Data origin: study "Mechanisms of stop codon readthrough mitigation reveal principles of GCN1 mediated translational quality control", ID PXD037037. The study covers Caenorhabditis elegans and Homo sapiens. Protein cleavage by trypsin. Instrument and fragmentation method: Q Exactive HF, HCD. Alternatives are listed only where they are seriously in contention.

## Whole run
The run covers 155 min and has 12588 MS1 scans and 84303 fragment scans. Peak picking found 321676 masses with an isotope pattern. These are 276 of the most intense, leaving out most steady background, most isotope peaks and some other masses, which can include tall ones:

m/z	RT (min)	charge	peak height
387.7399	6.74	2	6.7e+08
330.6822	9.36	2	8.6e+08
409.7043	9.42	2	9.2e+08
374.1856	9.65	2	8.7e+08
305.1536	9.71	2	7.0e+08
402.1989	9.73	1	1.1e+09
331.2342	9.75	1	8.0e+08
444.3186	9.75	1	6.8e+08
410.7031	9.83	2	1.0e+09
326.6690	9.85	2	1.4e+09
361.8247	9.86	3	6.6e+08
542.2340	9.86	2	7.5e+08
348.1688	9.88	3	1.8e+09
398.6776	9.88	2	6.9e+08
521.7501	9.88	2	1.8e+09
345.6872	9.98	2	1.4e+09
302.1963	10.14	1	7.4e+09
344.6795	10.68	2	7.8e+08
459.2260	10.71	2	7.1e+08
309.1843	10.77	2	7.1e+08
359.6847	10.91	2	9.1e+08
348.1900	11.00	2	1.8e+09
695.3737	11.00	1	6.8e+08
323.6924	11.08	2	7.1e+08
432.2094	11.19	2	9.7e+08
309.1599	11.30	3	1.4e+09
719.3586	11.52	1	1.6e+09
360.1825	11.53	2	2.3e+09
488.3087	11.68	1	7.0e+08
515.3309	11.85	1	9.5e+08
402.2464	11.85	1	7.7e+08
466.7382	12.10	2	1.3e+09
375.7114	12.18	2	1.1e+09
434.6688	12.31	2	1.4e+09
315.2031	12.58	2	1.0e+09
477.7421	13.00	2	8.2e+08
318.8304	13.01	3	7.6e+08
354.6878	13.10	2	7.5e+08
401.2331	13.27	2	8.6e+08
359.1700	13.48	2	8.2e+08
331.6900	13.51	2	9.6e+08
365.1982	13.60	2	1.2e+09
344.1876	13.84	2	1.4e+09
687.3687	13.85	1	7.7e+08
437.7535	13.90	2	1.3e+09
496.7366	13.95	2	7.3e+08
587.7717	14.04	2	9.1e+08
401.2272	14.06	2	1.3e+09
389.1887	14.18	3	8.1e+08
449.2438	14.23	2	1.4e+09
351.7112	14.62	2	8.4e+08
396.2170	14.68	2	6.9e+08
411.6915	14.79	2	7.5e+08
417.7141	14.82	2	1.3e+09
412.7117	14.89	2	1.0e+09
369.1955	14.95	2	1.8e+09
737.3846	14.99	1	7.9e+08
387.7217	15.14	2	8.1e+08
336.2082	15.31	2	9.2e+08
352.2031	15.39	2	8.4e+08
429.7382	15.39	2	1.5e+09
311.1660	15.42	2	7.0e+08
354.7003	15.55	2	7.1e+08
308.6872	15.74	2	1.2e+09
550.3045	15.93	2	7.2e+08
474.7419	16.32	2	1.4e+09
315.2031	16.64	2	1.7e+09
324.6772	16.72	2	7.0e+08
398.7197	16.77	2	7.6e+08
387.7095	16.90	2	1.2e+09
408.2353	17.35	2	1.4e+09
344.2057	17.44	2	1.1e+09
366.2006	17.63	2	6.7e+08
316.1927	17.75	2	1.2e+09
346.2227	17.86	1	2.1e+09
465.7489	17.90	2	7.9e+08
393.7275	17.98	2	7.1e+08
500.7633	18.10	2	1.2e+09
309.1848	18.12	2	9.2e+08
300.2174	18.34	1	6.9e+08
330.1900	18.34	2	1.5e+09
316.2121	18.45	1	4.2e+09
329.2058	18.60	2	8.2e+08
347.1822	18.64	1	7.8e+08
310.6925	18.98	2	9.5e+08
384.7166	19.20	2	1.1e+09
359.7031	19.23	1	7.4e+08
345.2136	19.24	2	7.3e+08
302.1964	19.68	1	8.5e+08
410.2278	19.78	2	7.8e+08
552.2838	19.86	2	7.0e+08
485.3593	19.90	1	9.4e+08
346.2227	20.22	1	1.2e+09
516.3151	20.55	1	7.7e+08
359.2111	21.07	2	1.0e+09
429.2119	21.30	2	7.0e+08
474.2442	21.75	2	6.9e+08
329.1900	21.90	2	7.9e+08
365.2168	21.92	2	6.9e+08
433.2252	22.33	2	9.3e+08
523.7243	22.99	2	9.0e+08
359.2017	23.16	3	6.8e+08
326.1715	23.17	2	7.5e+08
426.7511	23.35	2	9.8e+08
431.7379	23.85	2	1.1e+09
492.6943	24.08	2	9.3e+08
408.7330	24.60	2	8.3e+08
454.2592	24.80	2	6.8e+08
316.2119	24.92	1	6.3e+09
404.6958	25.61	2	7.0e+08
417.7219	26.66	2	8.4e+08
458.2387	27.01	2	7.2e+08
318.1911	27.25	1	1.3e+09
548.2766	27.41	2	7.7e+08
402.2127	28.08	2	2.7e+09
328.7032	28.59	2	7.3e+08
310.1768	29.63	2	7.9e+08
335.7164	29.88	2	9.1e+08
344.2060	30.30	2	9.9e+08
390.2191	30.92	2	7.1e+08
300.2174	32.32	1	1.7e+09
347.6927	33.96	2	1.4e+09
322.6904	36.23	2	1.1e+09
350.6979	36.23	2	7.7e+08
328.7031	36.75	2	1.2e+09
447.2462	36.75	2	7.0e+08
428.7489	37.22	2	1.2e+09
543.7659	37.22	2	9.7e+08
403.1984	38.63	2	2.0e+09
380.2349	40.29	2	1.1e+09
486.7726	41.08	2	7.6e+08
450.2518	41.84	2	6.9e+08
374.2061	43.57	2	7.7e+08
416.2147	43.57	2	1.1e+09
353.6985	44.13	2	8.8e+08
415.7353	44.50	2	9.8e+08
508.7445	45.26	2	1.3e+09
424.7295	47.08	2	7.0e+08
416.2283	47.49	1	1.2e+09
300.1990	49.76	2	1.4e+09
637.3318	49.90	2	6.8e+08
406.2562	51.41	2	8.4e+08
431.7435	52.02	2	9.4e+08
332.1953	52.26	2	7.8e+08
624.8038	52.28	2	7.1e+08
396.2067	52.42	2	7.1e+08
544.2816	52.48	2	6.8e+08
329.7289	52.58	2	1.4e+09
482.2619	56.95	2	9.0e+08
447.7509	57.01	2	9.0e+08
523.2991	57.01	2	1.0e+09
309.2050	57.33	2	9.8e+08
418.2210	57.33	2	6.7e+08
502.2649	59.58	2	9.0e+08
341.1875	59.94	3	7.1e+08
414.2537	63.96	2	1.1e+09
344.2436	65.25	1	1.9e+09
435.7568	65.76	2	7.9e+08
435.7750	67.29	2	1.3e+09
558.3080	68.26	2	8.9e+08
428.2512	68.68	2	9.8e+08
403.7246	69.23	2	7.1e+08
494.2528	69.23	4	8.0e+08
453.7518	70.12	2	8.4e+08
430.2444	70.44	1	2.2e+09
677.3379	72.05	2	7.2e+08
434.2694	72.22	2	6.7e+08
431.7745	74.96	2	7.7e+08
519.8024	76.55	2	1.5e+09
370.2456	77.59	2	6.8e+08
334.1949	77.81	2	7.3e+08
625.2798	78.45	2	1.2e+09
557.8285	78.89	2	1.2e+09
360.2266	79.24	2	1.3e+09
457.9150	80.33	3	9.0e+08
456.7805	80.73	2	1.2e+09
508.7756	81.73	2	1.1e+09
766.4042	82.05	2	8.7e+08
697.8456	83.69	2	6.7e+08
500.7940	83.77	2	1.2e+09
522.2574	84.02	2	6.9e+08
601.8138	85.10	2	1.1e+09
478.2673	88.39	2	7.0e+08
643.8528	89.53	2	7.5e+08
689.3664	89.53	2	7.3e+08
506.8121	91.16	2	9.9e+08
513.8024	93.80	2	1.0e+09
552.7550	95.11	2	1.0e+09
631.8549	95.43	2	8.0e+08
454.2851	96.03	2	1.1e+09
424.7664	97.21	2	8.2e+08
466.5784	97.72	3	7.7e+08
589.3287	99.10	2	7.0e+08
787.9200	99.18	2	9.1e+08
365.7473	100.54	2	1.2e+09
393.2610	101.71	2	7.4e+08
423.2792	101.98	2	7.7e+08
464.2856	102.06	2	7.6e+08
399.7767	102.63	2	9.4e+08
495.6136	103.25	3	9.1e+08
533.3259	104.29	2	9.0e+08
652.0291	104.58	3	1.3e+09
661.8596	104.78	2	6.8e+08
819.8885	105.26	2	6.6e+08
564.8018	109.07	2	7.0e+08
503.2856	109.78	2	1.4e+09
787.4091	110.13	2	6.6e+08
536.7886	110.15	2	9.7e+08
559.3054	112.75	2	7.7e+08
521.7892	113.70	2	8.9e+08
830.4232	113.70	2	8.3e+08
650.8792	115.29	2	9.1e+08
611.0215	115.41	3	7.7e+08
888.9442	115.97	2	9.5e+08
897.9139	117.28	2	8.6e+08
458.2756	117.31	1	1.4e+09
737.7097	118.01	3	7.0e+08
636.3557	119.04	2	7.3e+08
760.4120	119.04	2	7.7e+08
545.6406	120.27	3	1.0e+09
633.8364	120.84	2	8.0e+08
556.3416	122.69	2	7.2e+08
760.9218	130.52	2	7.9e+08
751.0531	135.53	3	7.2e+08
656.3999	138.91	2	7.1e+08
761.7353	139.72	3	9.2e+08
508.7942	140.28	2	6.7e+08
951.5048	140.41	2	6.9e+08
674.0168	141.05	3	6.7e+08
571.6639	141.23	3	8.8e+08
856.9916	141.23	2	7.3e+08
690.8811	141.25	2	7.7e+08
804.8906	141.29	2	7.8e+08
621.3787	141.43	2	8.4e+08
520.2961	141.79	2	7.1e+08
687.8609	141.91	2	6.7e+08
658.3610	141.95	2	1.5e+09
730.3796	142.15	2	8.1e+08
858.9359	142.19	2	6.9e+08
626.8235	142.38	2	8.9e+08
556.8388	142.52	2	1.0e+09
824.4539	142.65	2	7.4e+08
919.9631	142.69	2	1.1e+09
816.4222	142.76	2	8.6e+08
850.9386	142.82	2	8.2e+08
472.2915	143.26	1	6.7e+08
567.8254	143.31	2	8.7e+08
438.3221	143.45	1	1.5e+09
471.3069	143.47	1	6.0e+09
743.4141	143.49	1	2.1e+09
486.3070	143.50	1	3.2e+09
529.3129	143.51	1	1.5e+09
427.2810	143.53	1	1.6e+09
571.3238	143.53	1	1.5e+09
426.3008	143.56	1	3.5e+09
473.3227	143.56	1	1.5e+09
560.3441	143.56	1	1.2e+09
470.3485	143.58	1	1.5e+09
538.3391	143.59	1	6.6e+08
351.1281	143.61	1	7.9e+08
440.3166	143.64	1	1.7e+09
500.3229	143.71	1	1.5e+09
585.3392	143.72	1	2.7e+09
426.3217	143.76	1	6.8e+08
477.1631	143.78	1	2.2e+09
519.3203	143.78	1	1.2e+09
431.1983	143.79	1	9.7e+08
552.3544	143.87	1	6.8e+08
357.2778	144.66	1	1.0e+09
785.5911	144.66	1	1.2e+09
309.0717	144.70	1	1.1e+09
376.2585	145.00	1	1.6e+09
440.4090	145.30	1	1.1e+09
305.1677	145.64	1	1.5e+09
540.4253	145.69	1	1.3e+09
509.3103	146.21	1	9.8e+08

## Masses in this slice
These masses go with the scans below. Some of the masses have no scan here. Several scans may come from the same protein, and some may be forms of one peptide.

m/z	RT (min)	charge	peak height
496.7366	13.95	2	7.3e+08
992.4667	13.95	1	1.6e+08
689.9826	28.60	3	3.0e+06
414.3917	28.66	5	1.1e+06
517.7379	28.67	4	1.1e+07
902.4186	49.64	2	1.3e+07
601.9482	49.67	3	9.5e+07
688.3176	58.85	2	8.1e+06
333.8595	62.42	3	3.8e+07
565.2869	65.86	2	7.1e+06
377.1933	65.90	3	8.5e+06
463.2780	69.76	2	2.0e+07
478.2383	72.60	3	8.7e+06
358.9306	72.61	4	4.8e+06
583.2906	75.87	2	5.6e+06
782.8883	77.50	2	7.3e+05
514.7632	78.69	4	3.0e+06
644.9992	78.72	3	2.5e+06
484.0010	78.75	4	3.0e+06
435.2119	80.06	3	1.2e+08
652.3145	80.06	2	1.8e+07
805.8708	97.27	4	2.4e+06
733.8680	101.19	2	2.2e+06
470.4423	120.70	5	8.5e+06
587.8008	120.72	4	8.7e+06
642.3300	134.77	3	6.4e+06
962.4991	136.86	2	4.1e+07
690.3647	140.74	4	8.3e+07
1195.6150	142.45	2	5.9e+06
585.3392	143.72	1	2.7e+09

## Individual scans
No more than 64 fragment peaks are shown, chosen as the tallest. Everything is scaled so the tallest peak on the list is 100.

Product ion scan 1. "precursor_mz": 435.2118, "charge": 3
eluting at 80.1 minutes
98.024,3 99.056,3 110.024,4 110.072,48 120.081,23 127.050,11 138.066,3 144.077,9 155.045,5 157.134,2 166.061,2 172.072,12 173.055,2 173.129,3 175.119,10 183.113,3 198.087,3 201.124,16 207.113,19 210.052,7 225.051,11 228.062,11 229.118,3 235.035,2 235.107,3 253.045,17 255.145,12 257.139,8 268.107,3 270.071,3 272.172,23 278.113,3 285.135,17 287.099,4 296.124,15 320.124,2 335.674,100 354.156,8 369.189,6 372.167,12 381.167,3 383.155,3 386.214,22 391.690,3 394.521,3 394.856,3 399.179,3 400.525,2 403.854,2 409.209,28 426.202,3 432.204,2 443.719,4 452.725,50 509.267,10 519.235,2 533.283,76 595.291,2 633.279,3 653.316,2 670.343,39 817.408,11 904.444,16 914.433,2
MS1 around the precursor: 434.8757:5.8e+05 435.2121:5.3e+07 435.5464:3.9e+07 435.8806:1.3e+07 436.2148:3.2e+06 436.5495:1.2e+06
Peptide candidates:
* NGDISFHFNPR - almost certain
From: 32 kDa beta-galactoside-binding lectin (lec-1, P36573)
Fragment matches: 175.119 y1, 272.172 y2, 386.214 y3, 533.283 y4, 670.343 y5, 335.674 y5²⁺, 817.408 y6, 409.209 y6²⁺, 904.444 y7, 452.725 y7²⁺, 509.267 y8²⁺, 595.291 y10²⁺, 172.072 b2, 287.099 b3, 255.145 y2-NH3, 369.189 y3-NH3, 653.316 y5-NH3, 443.719 y7-H2O²⁺, 155.045 b2-NH3, 270.071 b3-NH3, 383.155 b4-NH3, 144.077 a2, 173.055 internal GD, 173.129 internal IS-CO, 183.113 internal IS-H2O, 201.124 internal IS, 207.113 internal SF-CO, 229.118 internal DI, 235.107 internal SF, 257.139 internal FH-CO, 285.135 internal FH, 354.156 internal SFH-H2O, 372.167 internal SFH, 399.179 internal HFN, 432.204 internal FHF, 519.235 internal SFHF, 110.072 immonium H, 120.081 immonium F

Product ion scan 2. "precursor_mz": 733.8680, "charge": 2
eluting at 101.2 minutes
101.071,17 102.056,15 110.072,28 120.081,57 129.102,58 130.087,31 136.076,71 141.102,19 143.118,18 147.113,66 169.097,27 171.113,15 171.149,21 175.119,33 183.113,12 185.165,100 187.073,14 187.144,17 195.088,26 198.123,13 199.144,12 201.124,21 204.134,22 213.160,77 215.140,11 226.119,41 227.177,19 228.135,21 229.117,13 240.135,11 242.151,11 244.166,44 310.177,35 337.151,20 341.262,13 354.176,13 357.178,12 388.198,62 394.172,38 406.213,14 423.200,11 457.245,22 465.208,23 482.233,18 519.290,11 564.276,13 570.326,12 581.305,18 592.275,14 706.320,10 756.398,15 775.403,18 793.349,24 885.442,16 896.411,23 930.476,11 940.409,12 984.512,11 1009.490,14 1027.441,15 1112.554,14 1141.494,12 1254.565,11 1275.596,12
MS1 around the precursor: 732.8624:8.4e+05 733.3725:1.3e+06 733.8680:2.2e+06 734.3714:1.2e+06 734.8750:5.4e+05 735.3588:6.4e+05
Peptide candidates:
* IVLNSFSNGEW[+15.9949]GK - highly likely
From: 32 kDa beta-galactoside-binding lectin (lec-1, P36573)
Fragment matches: 147.113 y1, 204.134 y2, 406.213 y3, 592.275 y5, 706.320 y6, 793.349 y7, 940.409 y8, 1027.441 y9, 1141.494 y10, 1254.565 y11, 213.160 b2, 129.102 y1-H2O, 130.087 y1-NH3, 388.198 y3-H2O, 185.165 a2, 102.056 immonium E, 120.081 immonium F

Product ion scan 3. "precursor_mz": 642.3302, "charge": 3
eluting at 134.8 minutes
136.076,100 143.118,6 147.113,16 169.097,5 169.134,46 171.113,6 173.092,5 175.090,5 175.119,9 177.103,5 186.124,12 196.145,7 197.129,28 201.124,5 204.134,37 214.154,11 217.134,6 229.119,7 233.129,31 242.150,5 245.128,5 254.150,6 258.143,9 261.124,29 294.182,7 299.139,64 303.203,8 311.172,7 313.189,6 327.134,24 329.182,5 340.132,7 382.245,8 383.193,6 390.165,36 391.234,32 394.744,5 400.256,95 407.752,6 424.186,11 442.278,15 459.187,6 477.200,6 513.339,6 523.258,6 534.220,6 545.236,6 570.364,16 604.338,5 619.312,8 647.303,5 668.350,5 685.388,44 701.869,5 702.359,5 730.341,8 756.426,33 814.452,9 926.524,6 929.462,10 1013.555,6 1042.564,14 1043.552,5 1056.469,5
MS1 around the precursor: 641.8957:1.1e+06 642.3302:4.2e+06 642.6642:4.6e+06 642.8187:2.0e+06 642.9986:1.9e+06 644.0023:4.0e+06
Peptide candidates:
* YYPVPYESGLAN[+0.9840]GLPVGK - almost certain
From: 32 kDa beta-galactoside-binding lectin (lec-1, P36573)
Fragment matches: 147.113 y1, 204.134 y2, 303.203 y3, 400.256 y4, 513.339 y5, 570.364 y6, 685.388 y7, 756.426 y8, 926.524 y10, 1013.555 y11, 701.869 y14²⁺, 327.134 b2, 424.186 b3, 523.258 b4, 1056.469 b9, 186.124 y2-H2O, 382.245 y4-H2O, 299.139 a2, 143.118 internal GL-CO, 169.134 internal PV-CO, 171.113 internal GL, 197.129 internal PV, 233.129 internal YP-CO, 242.150 internal GLA, 254.150 internal PVG, 258.143 internal SGL, 261.124 internal YP, 294.182 internal PVP, 329.182 internal SGLA, 383.193 internal N[+0.9840]GLP, 390.165 internal PYE, 477.200 internal PYES, 534.220 internal PYESG, 647.303 internal PYESGL, 136.076 immonium Y

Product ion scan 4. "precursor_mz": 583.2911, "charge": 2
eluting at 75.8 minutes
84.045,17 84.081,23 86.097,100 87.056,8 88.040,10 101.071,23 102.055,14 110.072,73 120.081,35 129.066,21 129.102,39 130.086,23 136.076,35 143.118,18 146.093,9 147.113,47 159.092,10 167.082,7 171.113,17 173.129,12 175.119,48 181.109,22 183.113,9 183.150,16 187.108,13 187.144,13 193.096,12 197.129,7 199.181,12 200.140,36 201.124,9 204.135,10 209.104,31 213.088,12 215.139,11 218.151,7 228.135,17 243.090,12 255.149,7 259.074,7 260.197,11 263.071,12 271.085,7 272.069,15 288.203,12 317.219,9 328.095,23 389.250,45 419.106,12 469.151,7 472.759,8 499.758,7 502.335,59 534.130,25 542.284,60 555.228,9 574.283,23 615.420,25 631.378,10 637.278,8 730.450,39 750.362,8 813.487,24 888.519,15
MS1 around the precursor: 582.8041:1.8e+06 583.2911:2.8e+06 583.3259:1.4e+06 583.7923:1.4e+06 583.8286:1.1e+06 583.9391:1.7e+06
Peptide candidates:
* QC[+57.0215]M[+15.9949]DIITIR - almost certain
From: C6 domain-containing protein (CELE_F08F1.4, A0A4V0IJ83)
Fragment matches: 175.119 y1, 288.203 y2, 389.250 y3, 502.335 y4, 615.420 y5, 730.450 y6, 813.487 y7-CH4SO, 271.085 b2-H2O, 272.069 b2-NH3, 419.106 b3-NH3, 534.130 b4-NH3, 101.071 a1, 574.283 prec-H2O²⁺, 84.045 immonium Q-NH3, 86.097 immonium L/I, 88.040 immonium D

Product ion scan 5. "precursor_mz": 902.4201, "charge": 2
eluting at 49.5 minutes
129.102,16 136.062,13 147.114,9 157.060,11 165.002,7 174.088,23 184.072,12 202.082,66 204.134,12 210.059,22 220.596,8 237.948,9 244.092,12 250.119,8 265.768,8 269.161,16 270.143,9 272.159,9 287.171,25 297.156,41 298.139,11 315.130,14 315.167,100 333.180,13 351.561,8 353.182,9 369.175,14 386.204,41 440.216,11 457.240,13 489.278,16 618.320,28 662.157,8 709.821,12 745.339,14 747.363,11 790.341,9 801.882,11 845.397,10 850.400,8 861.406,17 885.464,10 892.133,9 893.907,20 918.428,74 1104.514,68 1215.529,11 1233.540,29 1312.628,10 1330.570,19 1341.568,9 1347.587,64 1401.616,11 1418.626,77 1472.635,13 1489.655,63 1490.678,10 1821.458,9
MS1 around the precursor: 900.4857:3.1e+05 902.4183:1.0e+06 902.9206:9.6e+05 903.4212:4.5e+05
Peptide candidates:
* NSLAANEWGNEEREGK - almost certain
From: 32 kDa beta-galactoside-binding lectin (lec-1, P36573)
Fragment matches: 147.114 y1, 204.134 y2, 333.180 y3, 489.278 y4, 618.320 y5, 747.363 y6, 861.406 y7, 918.428 y8, 1104.514 y9, 1233.540 y10, 1347.587 y11, 1418.626 y12, 709.821 y12²⁺, 1489.655 y13, 745.339 y13²⁺, 801.882 y14²⁺, 845.397 y15²⁺, 202.082 b2, 315.167 b3, 386.204 b4, 457.240 b5, 129.102 y1-H2O, 1215.529 y10-H2O, 1330.570 y11-NH3, 1401.616 y12-NH3, 1472.635 y13-NH3, 184.072 b2-H2O, 297.156 b3-H2O, 298.139 b3-NH3, 369.175 b4-NH3, 440.216 b5-NH3, 174.088 a2, 287.171 a3, 893.907 prec-NH3²⁺, 244.092 internal NE, 272.159 internal SLA, 315.130 internal ANE

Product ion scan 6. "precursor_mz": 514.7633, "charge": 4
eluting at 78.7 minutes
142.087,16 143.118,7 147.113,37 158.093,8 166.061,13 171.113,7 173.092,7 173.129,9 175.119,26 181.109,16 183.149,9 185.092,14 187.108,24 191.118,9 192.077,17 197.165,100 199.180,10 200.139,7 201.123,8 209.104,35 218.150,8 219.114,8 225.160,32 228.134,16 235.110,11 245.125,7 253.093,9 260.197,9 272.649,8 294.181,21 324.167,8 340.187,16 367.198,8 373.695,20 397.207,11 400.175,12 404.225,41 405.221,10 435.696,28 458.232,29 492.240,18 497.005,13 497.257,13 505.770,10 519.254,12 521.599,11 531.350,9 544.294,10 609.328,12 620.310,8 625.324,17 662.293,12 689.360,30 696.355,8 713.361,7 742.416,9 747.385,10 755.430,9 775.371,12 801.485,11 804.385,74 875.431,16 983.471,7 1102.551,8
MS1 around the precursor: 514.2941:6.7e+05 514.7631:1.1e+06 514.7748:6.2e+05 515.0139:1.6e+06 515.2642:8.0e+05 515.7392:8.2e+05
Peptide candidates:
* AHDDRFQIIVDHK[+58.0055]EFK - about even
From: 32 kDa beta-galactoside-binding lectin (lec-1, P36573), if the peptide is right
Fragment matches: 147.113 y1, 294.181 y2, 609.328 y4, 373.695 y5²⁺, 497.005 y15⁴⁺, 209.104 b2, 435.696 b7²⁺, 983.471 b8, 492.240 b8²⁺, 181.109 a2, 497.257 y15⁴⁺+i

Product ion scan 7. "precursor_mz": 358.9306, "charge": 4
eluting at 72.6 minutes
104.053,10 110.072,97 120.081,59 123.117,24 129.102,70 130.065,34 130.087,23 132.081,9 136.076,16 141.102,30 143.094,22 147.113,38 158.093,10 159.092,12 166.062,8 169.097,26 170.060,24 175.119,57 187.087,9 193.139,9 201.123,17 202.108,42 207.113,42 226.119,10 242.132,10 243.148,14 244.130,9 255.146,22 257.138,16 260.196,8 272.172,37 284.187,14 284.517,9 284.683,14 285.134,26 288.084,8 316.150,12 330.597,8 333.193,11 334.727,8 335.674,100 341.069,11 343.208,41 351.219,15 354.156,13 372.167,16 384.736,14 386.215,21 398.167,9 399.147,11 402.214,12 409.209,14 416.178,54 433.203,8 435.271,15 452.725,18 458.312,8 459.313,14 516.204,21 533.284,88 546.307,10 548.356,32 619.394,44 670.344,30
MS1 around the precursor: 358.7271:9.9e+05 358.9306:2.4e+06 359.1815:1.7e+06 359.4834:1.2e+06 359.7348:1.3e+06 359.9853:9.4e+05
Relative to scan 1, the neutral mass is about 129.08 Da heavier. Shared peaks include scan 1's y1, y2, y3, y4, y5, y5²⁺, y6²⁺ and y7²⁺. Moved by the same mass: that scan's b3 to 416.178 (b4 here).
Peptide candidates:
* KN[+0.9840]GDISFHFNPR - highly likely
From: 32 kDa beta-galactoside-binding lectin (lec-1, P36573)
Fragment matches: 175.119 y1, 272.172 y2, 386.215 y3, 533.284 y4, 670.344 y5, 335.674 y5²⁺, 409.209 y6²⁺, 452.725 y7²⁺, 244.130 b2, 416.178 b4, 158.093 y1-NH3, 255.146 y2-NH3, 226.119 b2-H2O, 398.167 b4-H2O, 201.123 internal IS, 257.138 internal FH-CO, 285.134 internal FH, 288.084 internal N[+0.9840]GD, 316.150 internal DIS, 354.156 internal SFH-H2O, 372.167 internal SFH, 110.072 immonium H, 120.081 immonium F

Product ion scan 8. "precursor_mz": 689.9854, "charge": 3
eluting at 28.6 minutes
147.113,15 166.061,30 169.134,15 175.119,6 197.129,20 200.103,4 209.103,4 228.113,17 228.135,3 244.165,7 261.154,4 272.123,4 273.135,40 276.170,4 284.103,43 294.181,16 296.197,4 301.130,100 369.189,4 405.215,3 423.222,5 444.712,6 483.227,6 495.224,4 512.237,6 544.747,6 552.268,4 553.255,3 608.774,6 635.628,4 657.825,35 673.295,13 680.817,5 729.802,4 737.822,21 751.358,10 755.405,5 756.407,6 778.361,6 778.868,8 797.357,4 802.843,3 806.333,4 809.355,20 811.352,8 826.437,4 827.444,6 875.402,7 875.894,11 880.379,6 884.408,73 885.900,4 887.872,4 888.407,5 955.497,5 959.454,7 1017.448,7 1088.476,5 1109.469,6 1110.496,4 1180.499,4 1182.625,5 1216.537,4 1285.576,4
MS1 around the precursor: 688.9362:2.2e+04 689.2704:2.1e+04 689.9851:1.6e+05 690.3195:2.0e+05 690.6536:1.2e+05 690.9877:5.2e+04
Peptide candidates:
* YHPDRNPNDAHAQEEFK - almost certain
From: J domain-containing protein (dnj-16, C1P627)
Fragment matches: 147.113 y1, 294.181 y2, 423.222 y3, 552.268 y4, 751.358 y6, 888.407 y7, 444.712 y7²⁺, 959.454 y8, 1285.576 y11, 778.361 y13²⁺, 884.408 y15²⁺, 635.628 y16³⁺, 301.130 b2, 1109.469 b9, 1180.499 b10, 887.872 b15²⁺, 276.170 y2-H2O, 405.215 y3-H2O, 875.402 y15-H2O²⁺, 875.894 y15-NH3²⁺, 273.135 a2, 200.103 internal AQ, 209.103 internal AH, 369.189 internal PDR, 483.227 internal PDRN, 778.868 y13²⁺+i

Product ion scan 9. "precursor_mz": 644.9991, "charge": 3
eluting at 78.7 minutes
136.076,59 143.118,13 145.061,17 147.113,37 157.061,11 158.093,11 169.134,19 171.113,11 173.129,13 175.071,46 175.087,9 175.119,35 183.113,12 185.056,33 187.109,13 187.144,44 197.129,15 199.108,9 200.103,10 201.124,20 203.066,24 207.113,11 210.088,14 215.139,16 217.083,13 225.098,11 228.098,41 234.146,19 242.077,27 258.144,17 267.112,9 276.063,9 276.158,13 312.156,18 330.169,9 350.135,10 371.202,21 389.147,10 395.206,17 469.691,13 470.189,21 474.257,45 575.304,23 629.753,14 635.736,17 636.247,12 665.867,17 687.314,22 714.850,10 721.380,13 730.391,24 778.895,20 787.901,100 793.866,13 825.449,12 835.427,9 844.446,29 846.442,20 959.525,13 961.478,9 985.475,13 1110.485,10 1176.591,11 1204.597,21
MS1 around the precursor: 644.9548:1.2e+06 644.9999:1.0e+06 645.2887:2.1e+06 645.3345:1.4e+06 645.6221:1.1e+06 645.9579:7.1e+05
Peptide candidates:
* GSTIDESQRFTINLHSK - almost certain
From: 32 kDa beta-galactoside-binding lectin (lec-1, P36573)
Fragment matches: 147.113 y1, 234.146 y2, 371.202 y3, 959.525 y8, 665.867 y11²⁺, 730.391 y12²⁺, 787.901 y13²⁺, 844.446 y14²⁺, 145.061 b2, 721.380 y12-H2O²⁺, 778.895 y13-H2O²⁺, 835.427 y14-H2O²⁺, 228.098 b3-H2O, 312.156 internal TID-H2O, 330.169 internal TID

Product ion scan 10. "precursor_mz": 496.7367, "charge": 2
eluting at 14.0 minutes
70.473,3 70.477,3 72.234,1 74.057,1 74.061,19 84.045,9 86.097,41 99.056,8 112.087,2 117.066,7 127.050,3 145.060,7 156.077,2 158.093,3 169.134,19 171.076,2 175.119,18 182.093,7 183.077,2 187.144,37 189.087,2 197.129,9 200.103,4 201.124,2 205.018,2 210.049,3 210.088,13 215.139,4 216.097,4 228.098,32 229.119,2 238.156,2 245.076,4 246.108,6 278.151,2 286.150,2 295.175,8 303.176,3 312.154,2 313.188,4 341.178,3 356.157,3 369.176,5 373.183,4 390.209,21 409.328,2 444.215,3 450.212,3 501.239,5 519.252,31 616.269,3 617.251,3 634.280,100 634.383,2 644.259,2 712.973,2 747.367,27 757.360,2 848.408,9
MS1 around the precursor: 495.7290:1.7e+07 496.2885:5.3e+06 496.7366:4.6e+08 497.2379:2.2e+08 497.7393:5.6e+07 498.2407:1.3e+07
Peptide candidates:
* GSTIDESQR - almost certain
From: 32 kDa beta-galactoside-binding lectin (lec-1, P36573)
Fragment matches: 175.119 y1, 303.176 y2, 390.209 y3, 519.252 y4, 634.280 y5, 747.367 y6, 848.408 y7, 145.060 b2, 246.108 b3, 158.093 y1-NH3, 286.150 y2-NH3, 373.183 y3-NH3, 501.239 y4-H2O, 616.269 y5-H2O, 617.251 y5-NH3, 127.050 b2-H2O, 228.098 b3-H2O, 341.178 b4-H2O, 117.066 a2, 171.076 internal ST-H2O, 187.144 internal TI-CO, 189.087 internal ST, 197.129 internal TI-H2O, 201.124 internal ID-CO, 215.139 internal TI, 216.097 internal SQ, 229.119 internal ID, 245.076 internal DE, 74.061 immonium T, 84.045 immonium E-H2O, 86.097 immonium L/I, 112.087 immonium R-NH3

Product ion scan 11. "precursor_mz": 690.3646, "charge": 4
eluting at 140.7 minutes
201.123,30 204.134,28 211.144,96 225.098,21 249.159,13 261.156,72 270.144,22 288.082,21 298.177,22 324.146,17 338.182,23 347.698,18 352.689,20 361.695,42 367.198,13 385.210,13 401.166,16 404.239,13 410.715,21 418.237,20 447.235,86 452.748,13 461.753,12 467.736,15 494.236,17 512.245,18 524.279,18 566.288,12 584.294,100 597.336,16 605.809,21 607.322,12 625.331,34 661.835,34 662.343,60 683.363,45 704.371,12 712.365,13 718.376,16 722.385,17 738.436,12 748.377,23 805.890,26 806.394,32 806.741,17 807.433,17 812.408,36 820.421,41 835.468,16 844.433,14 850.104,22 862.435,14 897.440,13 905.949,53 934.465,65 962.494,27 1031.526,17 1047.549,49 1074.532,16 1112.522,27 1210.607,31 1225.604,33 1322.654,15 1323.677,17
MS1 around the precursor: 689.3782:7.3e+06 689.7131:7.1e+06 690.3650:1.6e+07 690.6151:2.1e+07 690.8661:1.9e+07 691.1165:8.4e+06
Peptide candidates:
* LPLSSISHLSIDGDLYLNHVHWGGK - almost certain
From: 32 kDa beta-galactoside-binding lectin (lec-1, P36573)
Fragment matches: 204.134 y2, 261.156 y3, 447.235 y4, 584.294 y5, 683.363 y6, 820.421 y7, 410.715 y7²⁺, 934.465 y8, 467.736 y8²⁺, 1047.549 y9, 524.279 y9²⁺, 1210.607 y10, 605.809 y10²⁺, 748.377 y13²⁺, 805.890 y14²⁺, 862.435 y15²⁺, 905.949 y16²⁺, 962.494 y17²⁺, 1074.532 y19²⁺, 812.408 y22³⁺, 850.104 y23³⁺, 211.144 b2, 835.468 b8, 418.237 b8²⁺, 718.376 b14²⁺, 897.440 y16-NH3²⁺, 201.123 internal LS, 225.098 internal SH, 288.082 internal DGD, 298.177 internal PLS, 324.146 internal HW, 338.182 internal ISH, 385.210 internal PLSS, 401.166 internal IDGD, 806.394 y14²⁺+i

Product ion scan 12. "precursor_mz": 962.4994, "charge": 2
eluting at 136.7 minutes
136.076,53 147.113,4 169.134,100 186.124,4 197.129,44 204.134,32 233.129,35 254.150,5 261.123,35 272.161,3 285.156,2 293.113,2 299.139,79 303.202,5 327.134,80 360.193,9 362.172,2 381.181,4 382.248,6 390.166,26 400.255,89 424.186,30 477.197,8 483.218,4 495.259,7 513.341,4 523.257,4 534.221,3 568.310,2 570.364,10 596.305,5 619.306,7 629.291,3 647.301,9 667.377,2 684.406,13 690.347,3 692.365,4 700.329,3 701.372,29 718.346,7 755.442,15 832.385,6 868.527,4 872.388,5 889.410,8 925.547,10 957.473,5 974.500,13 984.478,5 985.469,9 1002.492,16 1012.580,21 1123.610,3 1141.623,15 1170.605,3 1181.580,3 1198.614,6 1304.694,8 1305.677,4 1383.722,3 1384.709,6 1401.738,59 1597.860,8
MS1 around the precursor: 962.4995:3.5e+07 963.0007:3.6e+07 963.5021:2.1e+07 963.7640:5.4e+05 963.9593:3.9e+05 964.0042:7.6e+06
Against scan 3, the neutral mass is about 0.98 Da lighter. The peaks in common include that scan's b3, b4, y1, y2, y3, y4, y5 and y6. Shifted by that mass, divided by the ion's charge: scan 3's y7 to 684.406, y8 to 755.442, y10 to 925.547, y11 to 1012.580, y14²⁺ to 701.372.
Peptide candidates:
* YYPVPYESGLANGLPVGK - almost certain
From: 32 kDa beta-galactoside-binding lectin (lec-1, P36573)
Fragment matches: 147.113 y1, 204.134 y2, 303.202 y3, 400.255 y4, 513.341 y5, 570.364 y6, 684.406 y7, 755.442 y8, 868.527 y9, 925.547 y10, 1012.580 y11, 1141.623 y12, 1304.694 y13, 1401.738 y14, 701.372 y14²⁺, 1597.860 y16, 327.134 b2, 424.186 b3, 523.257 b4, 186.124 y2-H2O, 382.248 y4-H2O, 667.377 y7-NH3, 1123.610 y12-H2O, 1383.722 y14-H2O, 1384.709 y14-NH3, 692.365 y14-H2O²⁺, 299.139 a2, 495.259 a4, 169.134 internal PV-CO, 197.129 internal PV, 233.129 internal YP-CO, 254.150 internal PVG, 261.123 internal YP, 285.156 internal NGL, 293.113 internal YE, 360.193 internal YPV, 390.166 internal PYE, 477.197 internal PYES, 534.221 internal PYESG, 647.301 internal PYESGL, 136.076 immonium Y

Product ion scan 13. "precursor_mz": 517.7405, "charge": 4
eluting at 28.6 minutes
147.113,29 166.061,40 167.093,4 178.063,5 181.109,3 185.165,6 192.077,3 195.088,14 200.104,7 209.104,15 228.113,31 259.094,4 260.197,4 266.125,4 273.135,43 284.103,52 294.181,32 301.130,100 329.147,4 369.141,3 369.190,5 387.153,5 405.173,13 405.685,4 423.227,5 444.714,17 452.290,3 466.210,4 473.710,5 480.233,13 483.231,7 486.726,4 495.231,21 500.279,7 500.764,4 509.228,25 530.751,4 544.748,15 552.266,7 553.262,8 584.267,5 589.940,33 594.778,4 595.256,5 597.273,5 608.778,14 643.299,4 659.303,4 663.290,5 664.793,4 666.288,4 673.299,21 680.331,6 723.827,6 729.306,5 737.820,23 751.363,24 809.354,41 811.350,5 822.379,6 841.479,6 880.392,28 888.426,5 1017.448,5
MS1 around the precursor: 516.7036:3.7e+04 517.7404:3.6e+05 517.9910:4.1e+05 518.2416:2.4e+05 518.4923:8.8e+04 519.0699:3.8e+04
Same neutral mass as scan 8, in a different charge state and at about the same time. Recurring here: that scan's b2, y1, y2, y3, y4, y6, y7 and y7²⁺.
Peptide candidates:
* YHPDRNPNDAHAQEEFK - almost certain
From: J domain-containing protein (dnj-16, C1P627)
Fragment matches: 147.113 y1, 294.181 y2, 423.227 y3, 552.266 y4, 680.331 y5, 751.363 y6, 888.426 y7, 444.714 y7²⁺, 480.233 y8²⁺, 643.299 y11²⁺, 589.940 y15³⁺, 301.130 b2, 273.135 a2, 181.109 internal AH-CO, 200.104 internal AQ, 209.104 internal AH, 259.094 internal EE, 329.147 internal AQE, 369.141 internal QEE-H2O, 369.190 internal PDR, 387.153 internal QEE, 483.231 internal PDRN

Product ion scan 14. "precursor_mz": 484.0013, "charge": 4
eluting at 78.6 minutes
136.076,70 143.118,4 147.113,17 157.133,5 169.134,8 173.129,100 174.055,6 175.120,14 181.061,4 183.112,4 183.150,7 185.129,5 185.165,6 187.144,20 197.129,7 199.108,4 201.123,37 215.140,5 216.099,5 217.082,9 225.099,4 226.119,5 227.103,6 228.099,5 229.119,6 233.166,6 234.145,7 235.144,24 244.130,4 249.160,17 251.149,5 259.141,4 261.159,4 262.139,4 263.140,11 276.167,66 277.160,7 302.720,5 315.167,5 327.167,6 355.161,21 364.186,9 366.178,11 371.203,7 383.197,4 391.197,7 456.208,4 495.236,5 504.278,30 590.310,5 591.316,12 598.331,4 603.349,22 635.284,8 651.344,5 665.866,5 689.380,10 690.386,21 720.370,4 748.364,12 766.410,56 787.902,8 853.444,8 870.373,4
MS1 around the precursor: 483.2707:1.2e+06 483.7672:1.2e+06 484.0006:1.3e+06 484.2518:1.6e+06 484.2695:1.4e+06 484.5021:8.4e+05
The same neutral mass as scan 9, at another charge and at about the same time. The peaks in common include that scan's y1, y2, y3, y11²⁺ and y13²⁺.
Peptide candidates:
* GSTIDESQRFTINLHSK - highly likely
From: 32 kDa beta-galactoside-binding lectin (lec-1, P36573)
Fragment matches: 147.113 y1, 234.145 y2, 371.203 y3, 598.331 y5, 665.866 y11²⁺, 787.902 y13²⁺, 228.099 b3-H2O, 456.208 b5-H2O

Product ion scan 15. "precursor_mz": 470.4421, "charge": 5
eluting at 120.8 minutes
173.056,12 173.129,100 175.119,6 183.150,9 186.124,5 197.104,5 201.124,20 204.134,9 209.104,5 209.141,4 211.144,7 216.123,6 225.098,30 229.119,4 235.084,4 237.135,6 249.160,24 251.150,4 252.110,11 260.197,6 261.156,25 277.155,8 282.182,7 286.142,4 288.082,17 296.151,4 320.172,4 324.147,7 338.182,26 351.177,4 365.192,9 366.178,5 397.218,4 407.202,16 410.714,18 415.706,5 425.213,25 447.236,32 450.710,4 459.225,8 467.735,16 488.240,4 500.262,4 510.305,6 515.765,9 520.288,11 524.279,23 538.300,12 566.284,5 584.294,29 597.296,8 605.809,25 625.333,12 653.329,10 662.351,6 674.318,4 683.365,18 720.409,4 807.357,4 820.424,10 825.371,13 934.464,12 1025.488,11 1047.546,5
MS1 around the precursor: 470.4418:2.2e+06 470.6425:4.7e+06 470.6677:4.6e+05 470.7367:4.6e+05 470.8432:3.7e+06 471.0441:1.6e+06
Relative to scan 11, the neutral mass is about 410.26 Da lighter. Recurring here: scan 11's y6, y7, y7²⁺, y8, y8²⁺, y9, y9²⁺ and y10²⁺. Moved by the same mass: that scan's b8 to 425.213 (b4 here).
Peptide candidates:
* SISHLSIDGDLYLNHVHWGGK - almost certain
From: 32 kDa beta-galactoside-binding lectin (lec-1, P36573)
Fragment matches: 204.134 y2, 261.156 y3, 447.236 y4, 584.294 y5, 683.365 y6, 820.424 y7, 410.714 y7²⁺, 934.464 y8, 467.735 y8²⁺, 1047.546 y9, 524.279 y9²⁺, 605.809 y10²⁺, 662.351 y11²⁺, 201.124 b2, 425.213 b4, 538.300 b5, 625.333 b6, 1025.488 b10, 186.124 y2-H2O, 459.225 y8-NH3²⁺, 515.765 y9-NH3²⁺, 597.296 y10-NH3²⁺, 407.202 b4-H2O, 520.288 b5-H2O, 720.409 b7-H2O, 173.129 a2, 397.218 a4, 510.305 a5, 173.056 internal DG, 197.104 internal SH-CO, 209.141 internal HV-CO, 225.098 internal SH, 229.119 internal ID, 237.135 internal HV, 249.160 internal LY-CO, 251.150 internal HL, 252.110 internal NH, 277.155 internal LY, 286.142 internal IDG, 288.082 internal DGD, 296.151 internal HW-CO, 320.172 internal ISH-H2O, 324.147 internal HW, 338.182 internal ISH, 351.177 internal NHV, 365.192 internal LNH, 488.240 internal NHVH

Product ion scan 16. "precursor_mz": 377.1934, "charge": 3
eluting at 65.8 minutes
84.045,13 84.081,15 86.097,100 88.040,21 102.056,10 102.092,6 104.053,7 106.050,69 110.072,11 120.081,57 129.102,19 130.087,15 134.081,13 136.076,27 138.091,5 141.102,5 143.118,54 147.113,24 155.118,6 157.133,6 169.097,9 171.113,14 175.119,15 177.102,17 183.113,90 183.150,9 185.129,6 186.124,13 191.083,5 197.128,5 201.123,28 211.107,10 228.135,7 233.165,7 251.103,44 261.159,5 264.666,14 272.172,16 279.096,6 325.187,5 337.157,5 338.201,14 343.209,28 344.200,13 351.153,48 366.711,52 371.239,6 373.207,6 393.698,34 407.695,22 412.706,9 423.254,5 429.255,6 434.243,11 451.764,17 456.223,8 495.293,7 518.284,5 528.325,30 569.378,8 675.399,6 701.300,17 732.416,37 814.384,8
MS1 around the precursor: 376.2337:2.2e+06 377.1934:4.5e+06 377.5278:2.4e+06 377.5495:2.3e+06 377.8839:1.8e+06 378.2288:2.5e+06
Peptide candidates:
* DYEHRLPLS - highly likely
From: 32 kDa beta-galactoside-binding lectin (lec-1, P36573)
Fragment matches: 106.050 y1, 279.096 b2, 701.300 b5, 351.153 b5²⁺, 814.384 b6, 407.695 b6²⁺, 456.223 b7²⁺, 201.123 y2-H2O, 88.040 a1, 251.103 a2, 84.045 immonium E-H2O, 86.097 immonium L/I, 102.056 immonium E, 110.072 immonium H, 136.076 immonium Y

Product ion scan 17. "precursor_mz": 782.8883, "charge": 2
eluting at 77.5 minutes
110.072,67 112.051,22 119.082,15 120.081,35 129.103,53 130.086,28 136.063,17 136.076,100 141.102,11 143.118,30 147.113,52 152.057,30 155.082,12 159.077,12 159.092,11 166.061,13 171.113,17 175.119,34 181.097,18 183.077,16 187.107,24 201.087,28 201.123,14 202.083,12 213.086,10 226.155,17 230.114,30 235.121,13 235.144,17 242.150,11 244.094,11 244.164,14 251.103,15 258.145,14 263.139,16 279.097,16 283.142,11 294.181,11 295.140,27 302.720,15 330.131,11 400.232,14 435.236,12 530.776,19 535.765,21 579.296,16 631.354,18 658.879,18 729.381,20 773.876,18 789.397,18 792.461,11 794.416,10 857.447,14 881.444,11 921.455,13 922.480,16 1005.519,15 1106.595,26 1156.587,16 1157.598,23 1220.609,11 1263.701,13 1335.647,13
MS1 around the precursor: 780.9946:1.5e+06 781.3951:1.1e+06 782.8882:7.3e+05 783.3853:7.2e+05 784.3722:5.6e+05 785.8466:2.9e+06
Peptide candidates:
* [+42.0106]-SAEEPKSYPVPYR - highly likely
From: 32 kDa beta-galactoside-binding lectin (lec-1, P36573)
Fragment matches: 175.119 y1, 435.236 y3, 631.354 y5, 794.416 y6, 881.444 y7, 1106.595 y9, 201.087 b2, 330.131 b3, 183.077 b2-H2O, 773.876 prec-H2O²⁺, 294.181 internal PVP, 136.076 immonium Y

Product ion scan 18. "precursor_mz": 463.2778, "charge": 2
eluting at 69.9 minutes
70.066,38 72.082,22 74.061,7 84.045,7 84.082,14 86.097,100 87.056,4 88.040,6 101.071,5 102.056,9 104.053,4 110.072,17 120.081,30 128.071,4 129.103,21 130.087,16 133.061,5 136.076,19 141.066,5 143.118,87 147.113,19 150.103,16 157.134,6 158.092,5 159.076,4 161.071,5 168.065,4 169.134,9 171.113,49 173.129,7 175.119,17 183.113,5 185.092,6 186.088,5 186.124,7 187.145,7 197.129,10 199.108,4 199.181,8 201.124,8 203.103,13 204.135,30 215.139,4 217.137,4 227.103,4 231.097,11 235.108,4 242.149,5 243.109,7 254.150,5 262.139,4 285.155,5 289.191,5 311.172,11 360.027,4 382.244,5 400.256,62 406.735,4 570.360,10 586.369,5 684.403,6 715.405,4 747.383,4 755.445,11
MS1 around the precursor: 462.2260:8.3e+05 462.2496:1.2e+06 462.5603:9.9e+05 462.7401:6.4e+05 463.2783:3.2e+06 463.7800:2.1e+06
Relative to scan 12, this peptide measures about 998.44 Da lighter. Recurring here: scan 12's y1, y2, y4, y6, y7 and y8.
Peptide candidates:
* GLANGLPVGK - almost certain
From: 32 kDa beta-galactoside-binding lectin (lec-1, P36573)
Fragment matches: 147.113 y1, 204.135 y2, 400.256 y4, 570.360 y6, 684.403 y7, 755.445 y8, 171.113 b2, 242.149 b3, 129.103 y1-H2O, 130.087 y1-NH3, 186.124 y2-H2O, 382.244 y4-H2O, 143.118 a2, 158.092 internal AN-CO, 169.134 internal PV-CO, 186.088 internal AN, 197.129 internal PV, 243.109 internal ANG, 254.150 internal PVG, 285.155 internal NGL, 70.066 immonium P, 72.082 immonium V, 84.082 immonium K-NH3, 86.097 immonium L/I, 87.056 immonium N

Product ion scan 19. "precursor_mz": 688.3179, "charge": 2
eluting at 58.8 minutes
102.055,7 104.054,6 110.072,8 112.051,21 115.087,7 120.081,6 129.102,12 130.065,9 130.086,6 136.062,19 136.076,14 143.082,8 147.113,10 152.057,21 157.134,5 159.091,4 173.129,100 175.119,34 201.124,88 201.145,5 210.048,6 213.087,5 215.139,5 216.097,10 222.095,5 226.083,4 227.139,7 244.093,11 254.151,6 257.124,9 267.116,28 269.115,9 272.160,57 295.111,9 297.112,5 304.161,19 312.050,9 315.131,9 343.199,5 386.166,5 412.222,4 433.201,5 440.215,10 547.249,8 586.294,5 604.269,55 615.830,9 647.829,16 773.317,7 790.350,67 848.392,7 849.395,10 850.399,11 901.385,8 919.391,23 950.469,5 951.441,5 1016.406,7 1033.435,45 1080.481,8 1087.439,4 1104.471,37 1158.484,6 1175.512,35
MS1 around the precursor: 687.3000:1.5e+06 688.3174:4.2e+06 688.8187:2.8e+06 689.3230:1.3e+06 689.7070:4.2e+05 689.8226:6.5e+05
Peptide candidates:
* SLAANEWGNEER - almost certain
From: 32 kDa beta-galactoside-binding lectin (lec-1, P36573)
Fragment matches: 175.119 y1, 304.161 y2, 433.201 y3, 547.249 y4, 604.269 y5, 790.350 y6, 919.391 y7, 1033.435 y8, 1104.471 y9, 1175.512 y10, 201.124 b2, 272.160 b3, 343.199 b4, 773.317 y6-NH3, 901.385 y7-H2O, 1016.406 y8-NH3, 1087.439 y9-NH3, 1158.484 y10-NH3, 254.151 b3-H2O, 440.215 b5-NH3, 173.129 a2, 115.087 internal AA-CO, 143.082 internal AA, 216.097 internal NE-CO, 226.083 internal NE-H2O, 244.093 internal NE, 257.124 internal AAN, 315.131 internal ANE, 386.166 internal AANE, 102.055 immonium E, 159.091 immonium W

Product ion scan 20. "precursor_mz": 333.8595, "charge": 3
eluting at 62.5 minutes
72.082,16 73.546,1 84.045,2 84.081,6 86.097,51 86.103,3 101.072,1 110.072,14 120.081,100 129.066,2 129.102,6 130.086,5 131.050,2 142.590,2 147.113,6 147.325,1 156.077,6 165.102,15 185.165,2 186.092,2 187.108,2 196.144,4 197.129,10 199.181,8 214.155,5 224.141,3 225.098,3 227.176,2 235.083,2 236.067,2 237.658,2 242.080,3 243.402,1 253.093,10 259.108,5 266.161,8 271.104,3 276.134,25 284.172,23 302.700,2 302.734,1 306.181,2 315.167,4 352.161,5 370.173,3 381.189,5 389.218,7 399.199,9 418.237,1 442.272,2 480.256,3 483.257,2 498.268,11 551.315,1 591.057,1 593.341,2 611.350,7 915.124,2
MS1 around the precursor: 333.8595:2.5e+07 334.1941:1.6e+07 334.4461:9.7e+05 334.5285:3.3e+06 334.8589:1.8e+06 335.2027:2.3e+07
Peptide candidates:
* FQIIVDHK - almost certain
From: 32 kDa beta-galactoside-binding lectin (lec-1, P36573)
Fragment matches: 147.113 y1, 284.172 y2, 142.590 y2²⁺, 399.199 y3, 498.268 y4, 611.350 y5, 306.181 y5²⁺, 276.134 b2, 389.218 b3, 129.102 y1-H2O, 130.086 y1-NH3, 266.161 y2-H2O, 381.189 y3-H2O, 480.256 y4-H2O, 593.341 y5-H2O, 418.237 y7-NH3²⁺, 259.108 b2-NH3, 199.181 internal II-CO, 225.098 internal DH-CO, 227.176 internal II, 253.093 internal DH, 352.161 internal VDH, 72.082 immonium V, 84.045 immonium Q-NH3, 84.081 immonium K-NH3, 86.097 immonium L/I, 101.072 immonium Q, 110.072 immonium H, 120.081 immonium F

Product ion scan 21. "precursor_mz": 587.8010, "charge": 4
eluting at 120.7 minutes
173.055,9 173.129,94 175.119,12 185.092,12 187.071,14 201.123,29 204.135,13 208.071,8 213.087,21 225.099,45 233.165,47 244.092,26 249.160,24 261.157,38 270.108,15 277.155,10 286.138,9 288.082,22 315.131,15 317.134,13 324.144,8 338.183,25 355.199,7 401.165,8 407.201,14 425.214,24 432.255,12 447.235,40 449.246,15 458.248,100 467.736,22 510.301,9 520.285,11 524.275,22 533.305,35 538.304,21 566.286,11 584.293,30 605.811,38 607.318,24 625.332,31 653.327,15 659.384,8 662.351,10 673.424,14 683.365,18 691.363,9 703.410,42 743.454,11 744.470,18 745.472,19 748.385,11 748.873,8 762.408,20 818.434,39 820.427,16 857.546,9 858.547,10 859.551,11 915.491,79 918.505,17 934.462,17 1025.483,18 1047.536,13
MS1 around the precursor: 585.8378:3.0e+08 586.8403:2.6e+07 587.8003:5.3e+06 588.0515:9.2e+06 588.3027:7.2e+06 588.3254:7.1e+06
Same neutral mass as scan 15, in a different charge state and at about the same time. Shared peaks include scan 15's y6, y7, y8, y8²⁺, y9, y9²⁺, y10²⁺ and y11²⁺.
Peptide candidates:
* SISHLSIDGDLYLNHVHWGGK - almost certain
From: 32 kDa beta-galactoside-binding lectin (lec-1, P36573)
Fragment matches: 204.135 y2, 261.157 y3, 447.235 y4, 584.293 y5, 683.365 y6, 820.427 y7, 934.462 y8, 467.736 y8²⁺, 1047.536 y9, 524.275 y9²⁺, 605.811 y10²⁺, 662.351 y11²⁺, 748.385 y13²⁺, 201.123 b2, 425.214 b4, 538.304 b5, 625.332 b6, 1025.483 b10, 407.201 b4-H2O, 520.285 b5-H2O, 607.318 b6-H2O, 173.129 a2, 510.301 a5, 286.138 internal IDG, 288.082 internal DGD, 338.183 internal ISH, 401.165 internal IDGD

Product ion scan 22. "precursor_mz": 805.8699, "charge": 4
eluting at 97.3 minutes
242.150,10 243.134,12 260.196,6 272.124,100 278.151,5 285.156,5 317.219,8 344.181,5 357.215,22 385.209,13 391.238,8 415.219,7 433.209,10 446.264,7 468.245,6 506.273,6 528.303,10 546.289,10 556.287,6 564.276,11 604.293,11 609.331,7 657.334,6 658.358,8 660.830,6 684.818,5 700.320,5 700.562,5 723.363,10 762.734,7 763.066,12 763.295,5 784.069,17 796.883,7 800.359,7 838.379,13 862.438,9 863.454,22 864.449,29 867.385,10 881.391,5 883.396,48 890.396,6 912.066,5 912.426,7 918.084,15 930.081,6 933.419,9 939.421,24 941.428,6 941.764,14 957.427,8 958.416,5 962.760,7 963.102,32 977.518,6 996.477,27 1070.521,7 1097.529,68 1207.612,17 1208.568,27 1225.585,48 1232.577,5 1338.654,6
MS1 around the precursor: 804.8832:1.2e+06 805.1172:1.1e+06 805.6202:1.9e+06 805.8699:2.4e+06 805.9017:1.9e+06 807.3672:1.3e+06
Peptide candidates: no confident match
Seems to contain ions of: AEAIQTIC[+57.0215]NYEGIK [z=2] - 260.196 y2, 272.124 b3, 317.219 y3, 385.209 b4, 446.264 y4, 723.363 y6, 883.396 y7, 996.477 y8, 1097.529 y9, 1225.585 y10

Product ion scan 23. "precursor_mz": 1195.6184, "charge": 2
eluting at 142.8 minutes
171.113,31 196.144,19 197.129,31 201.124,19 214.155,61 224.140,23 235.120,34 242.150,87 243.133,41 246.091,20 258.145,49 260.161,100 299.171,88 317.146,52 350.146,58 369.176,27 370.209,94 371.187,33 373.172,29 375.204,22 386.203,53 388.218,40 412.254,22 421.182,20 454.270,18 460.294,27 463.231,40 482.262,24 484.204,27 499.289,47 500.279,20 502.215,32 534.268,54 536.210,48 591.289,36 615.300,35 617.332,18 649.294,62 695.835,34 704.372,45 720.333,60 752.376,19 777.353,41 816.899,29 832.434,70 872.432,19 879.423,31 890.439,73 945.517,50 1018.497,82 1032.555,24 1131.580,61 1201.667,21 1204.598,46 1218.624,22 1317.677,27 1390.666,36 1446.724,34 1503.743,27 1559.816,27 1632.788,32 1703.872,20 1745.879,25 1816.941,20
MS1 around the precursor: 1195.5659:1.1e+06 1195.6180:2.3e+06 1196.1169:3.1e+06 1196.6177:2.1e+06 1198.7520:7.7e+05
Peptide candidates:
* ADPHDIAGLQISGDIELSGIQIQ - almost certain
From: 32 kDa beta-galactoside-binding lectin (lec-1, P36573)
Fragment matches: 260.161 y2, 388.218 y3, 421.182 b4, 536.210 b5, 649.294 b6, 720.333 b7, 777.353 b8, 890.439 b9, 1018.497 b10, 1131.580 b11, 1218.624 b12, 1390.666 b14, 695.835 b14²⁺, 1503.743 b15, 752.376 b15²⁺, 1632.788 b16, 816.899 b16²⁺, 1745.879 b17, 242.150 y2-H2O, 243.133 y2-NH3, 370.209 y3-H2O, 872.432 b9-H2O, 258.145 internal ISG, 299.171 internal GLQ, 350.146 internal DPH, 373.172 internal ISGD, 386.203 internal QISG, 412.254 internal GLQI, 463.231 internal PHDI, 534.268 internal PHDIA, 591.289 internal PHDIAG

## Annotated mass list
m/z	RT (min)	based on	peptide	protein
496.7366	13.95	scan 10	GSTIDESQR	lec-1
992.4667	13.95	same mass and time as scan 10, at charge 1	GSTIDESQR	lec-1
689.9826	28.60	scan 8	YHPDRNPNDAHAQEEFK	dnj-16
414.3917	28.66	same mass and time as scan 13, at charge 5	YHPDRNPNDAHAQEEFK	dnj-16
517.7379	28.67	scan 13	YHPDRNPNDAHAQEEFK	dnj-16
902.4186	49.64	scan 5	NSLAANEWGNEEREGK	lec-1
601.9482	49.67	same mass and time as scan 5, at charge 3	NSLAANEWGNEEREGK	lec-1
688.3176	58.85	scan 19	SLAANEWGNEER	lec-1
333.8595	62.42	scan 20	FQIIVDHK	lec-1
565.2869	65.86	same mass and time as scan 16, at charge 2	DYEHRLPLS	lec-1
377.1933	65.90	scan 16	DYEHRLPLS	lec-1
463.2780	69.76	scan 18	GLANGLPVGK	lec-1
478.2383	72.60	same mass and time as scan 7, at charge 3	KN[+0.9840]GDISFHFNPR	lec-1
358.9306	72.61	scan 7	KN[+0.9840]GDISFHFNPR	lec-1
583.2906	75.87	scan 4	QC[+57.0215]M[+15.9949]DIITIR	C6 domain-containing protein (A0A4V0IJ83)
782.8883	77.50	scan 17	[+42.0106]-SAEEPKSYPVPYR	lec-1
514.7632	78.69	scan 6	AHDDRFQIIVDHK[+58.0055]EFK (only a guess)	lec-1, if the peptide is right
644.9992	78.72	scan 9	GSTIDESQRFTINLHSK	lec-1
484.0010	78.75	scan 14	GSTIDESQRFTINLHSK	lec-1
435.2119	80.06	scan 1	NGDISFHFNPR	lec-1
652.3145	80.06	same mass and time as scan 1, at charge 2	NGDISFHFNPR	lec-1
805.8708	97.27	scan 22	not assigned	-
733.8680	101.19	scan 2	IVLNSFSNGEW[+15.9949]GK	lec-1
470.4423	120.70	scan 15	SISHLSIDGDLYLNHVHWGGK	lec-1
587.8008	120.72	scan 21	SISHLSIDGDLYLNHVHWGGK	lec-1
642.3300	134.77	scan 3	YYPVPYESGLAN[+0.9840]GLPVGK	lec-1
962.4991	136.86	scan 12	YYPVPYESGLANGLPVGK	lec-1
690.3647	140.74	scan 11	LPLSSISHLSIDGDLYLNHVHWGGK	lec-1
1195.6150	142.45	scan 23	ADPHDIAGLQISGDIELSGIQIQ	lec-1
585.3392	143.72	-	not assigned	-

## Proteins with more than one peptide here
- Scans 1, 2, 3, 5, 7, 9, 10, 11, 12, 14, 15, 16, 17, 18, 19, 20, 21 and 23: 15 peptides of 32 kDa beta-galactoside-binding lectin (lec-1, P36573). These scans cover residues 2-14, 31-47, 69-81, 106-113, 117-164, 186-197, 206-221 and 257-279 of its 279 residues. Scan 6 may belong here too.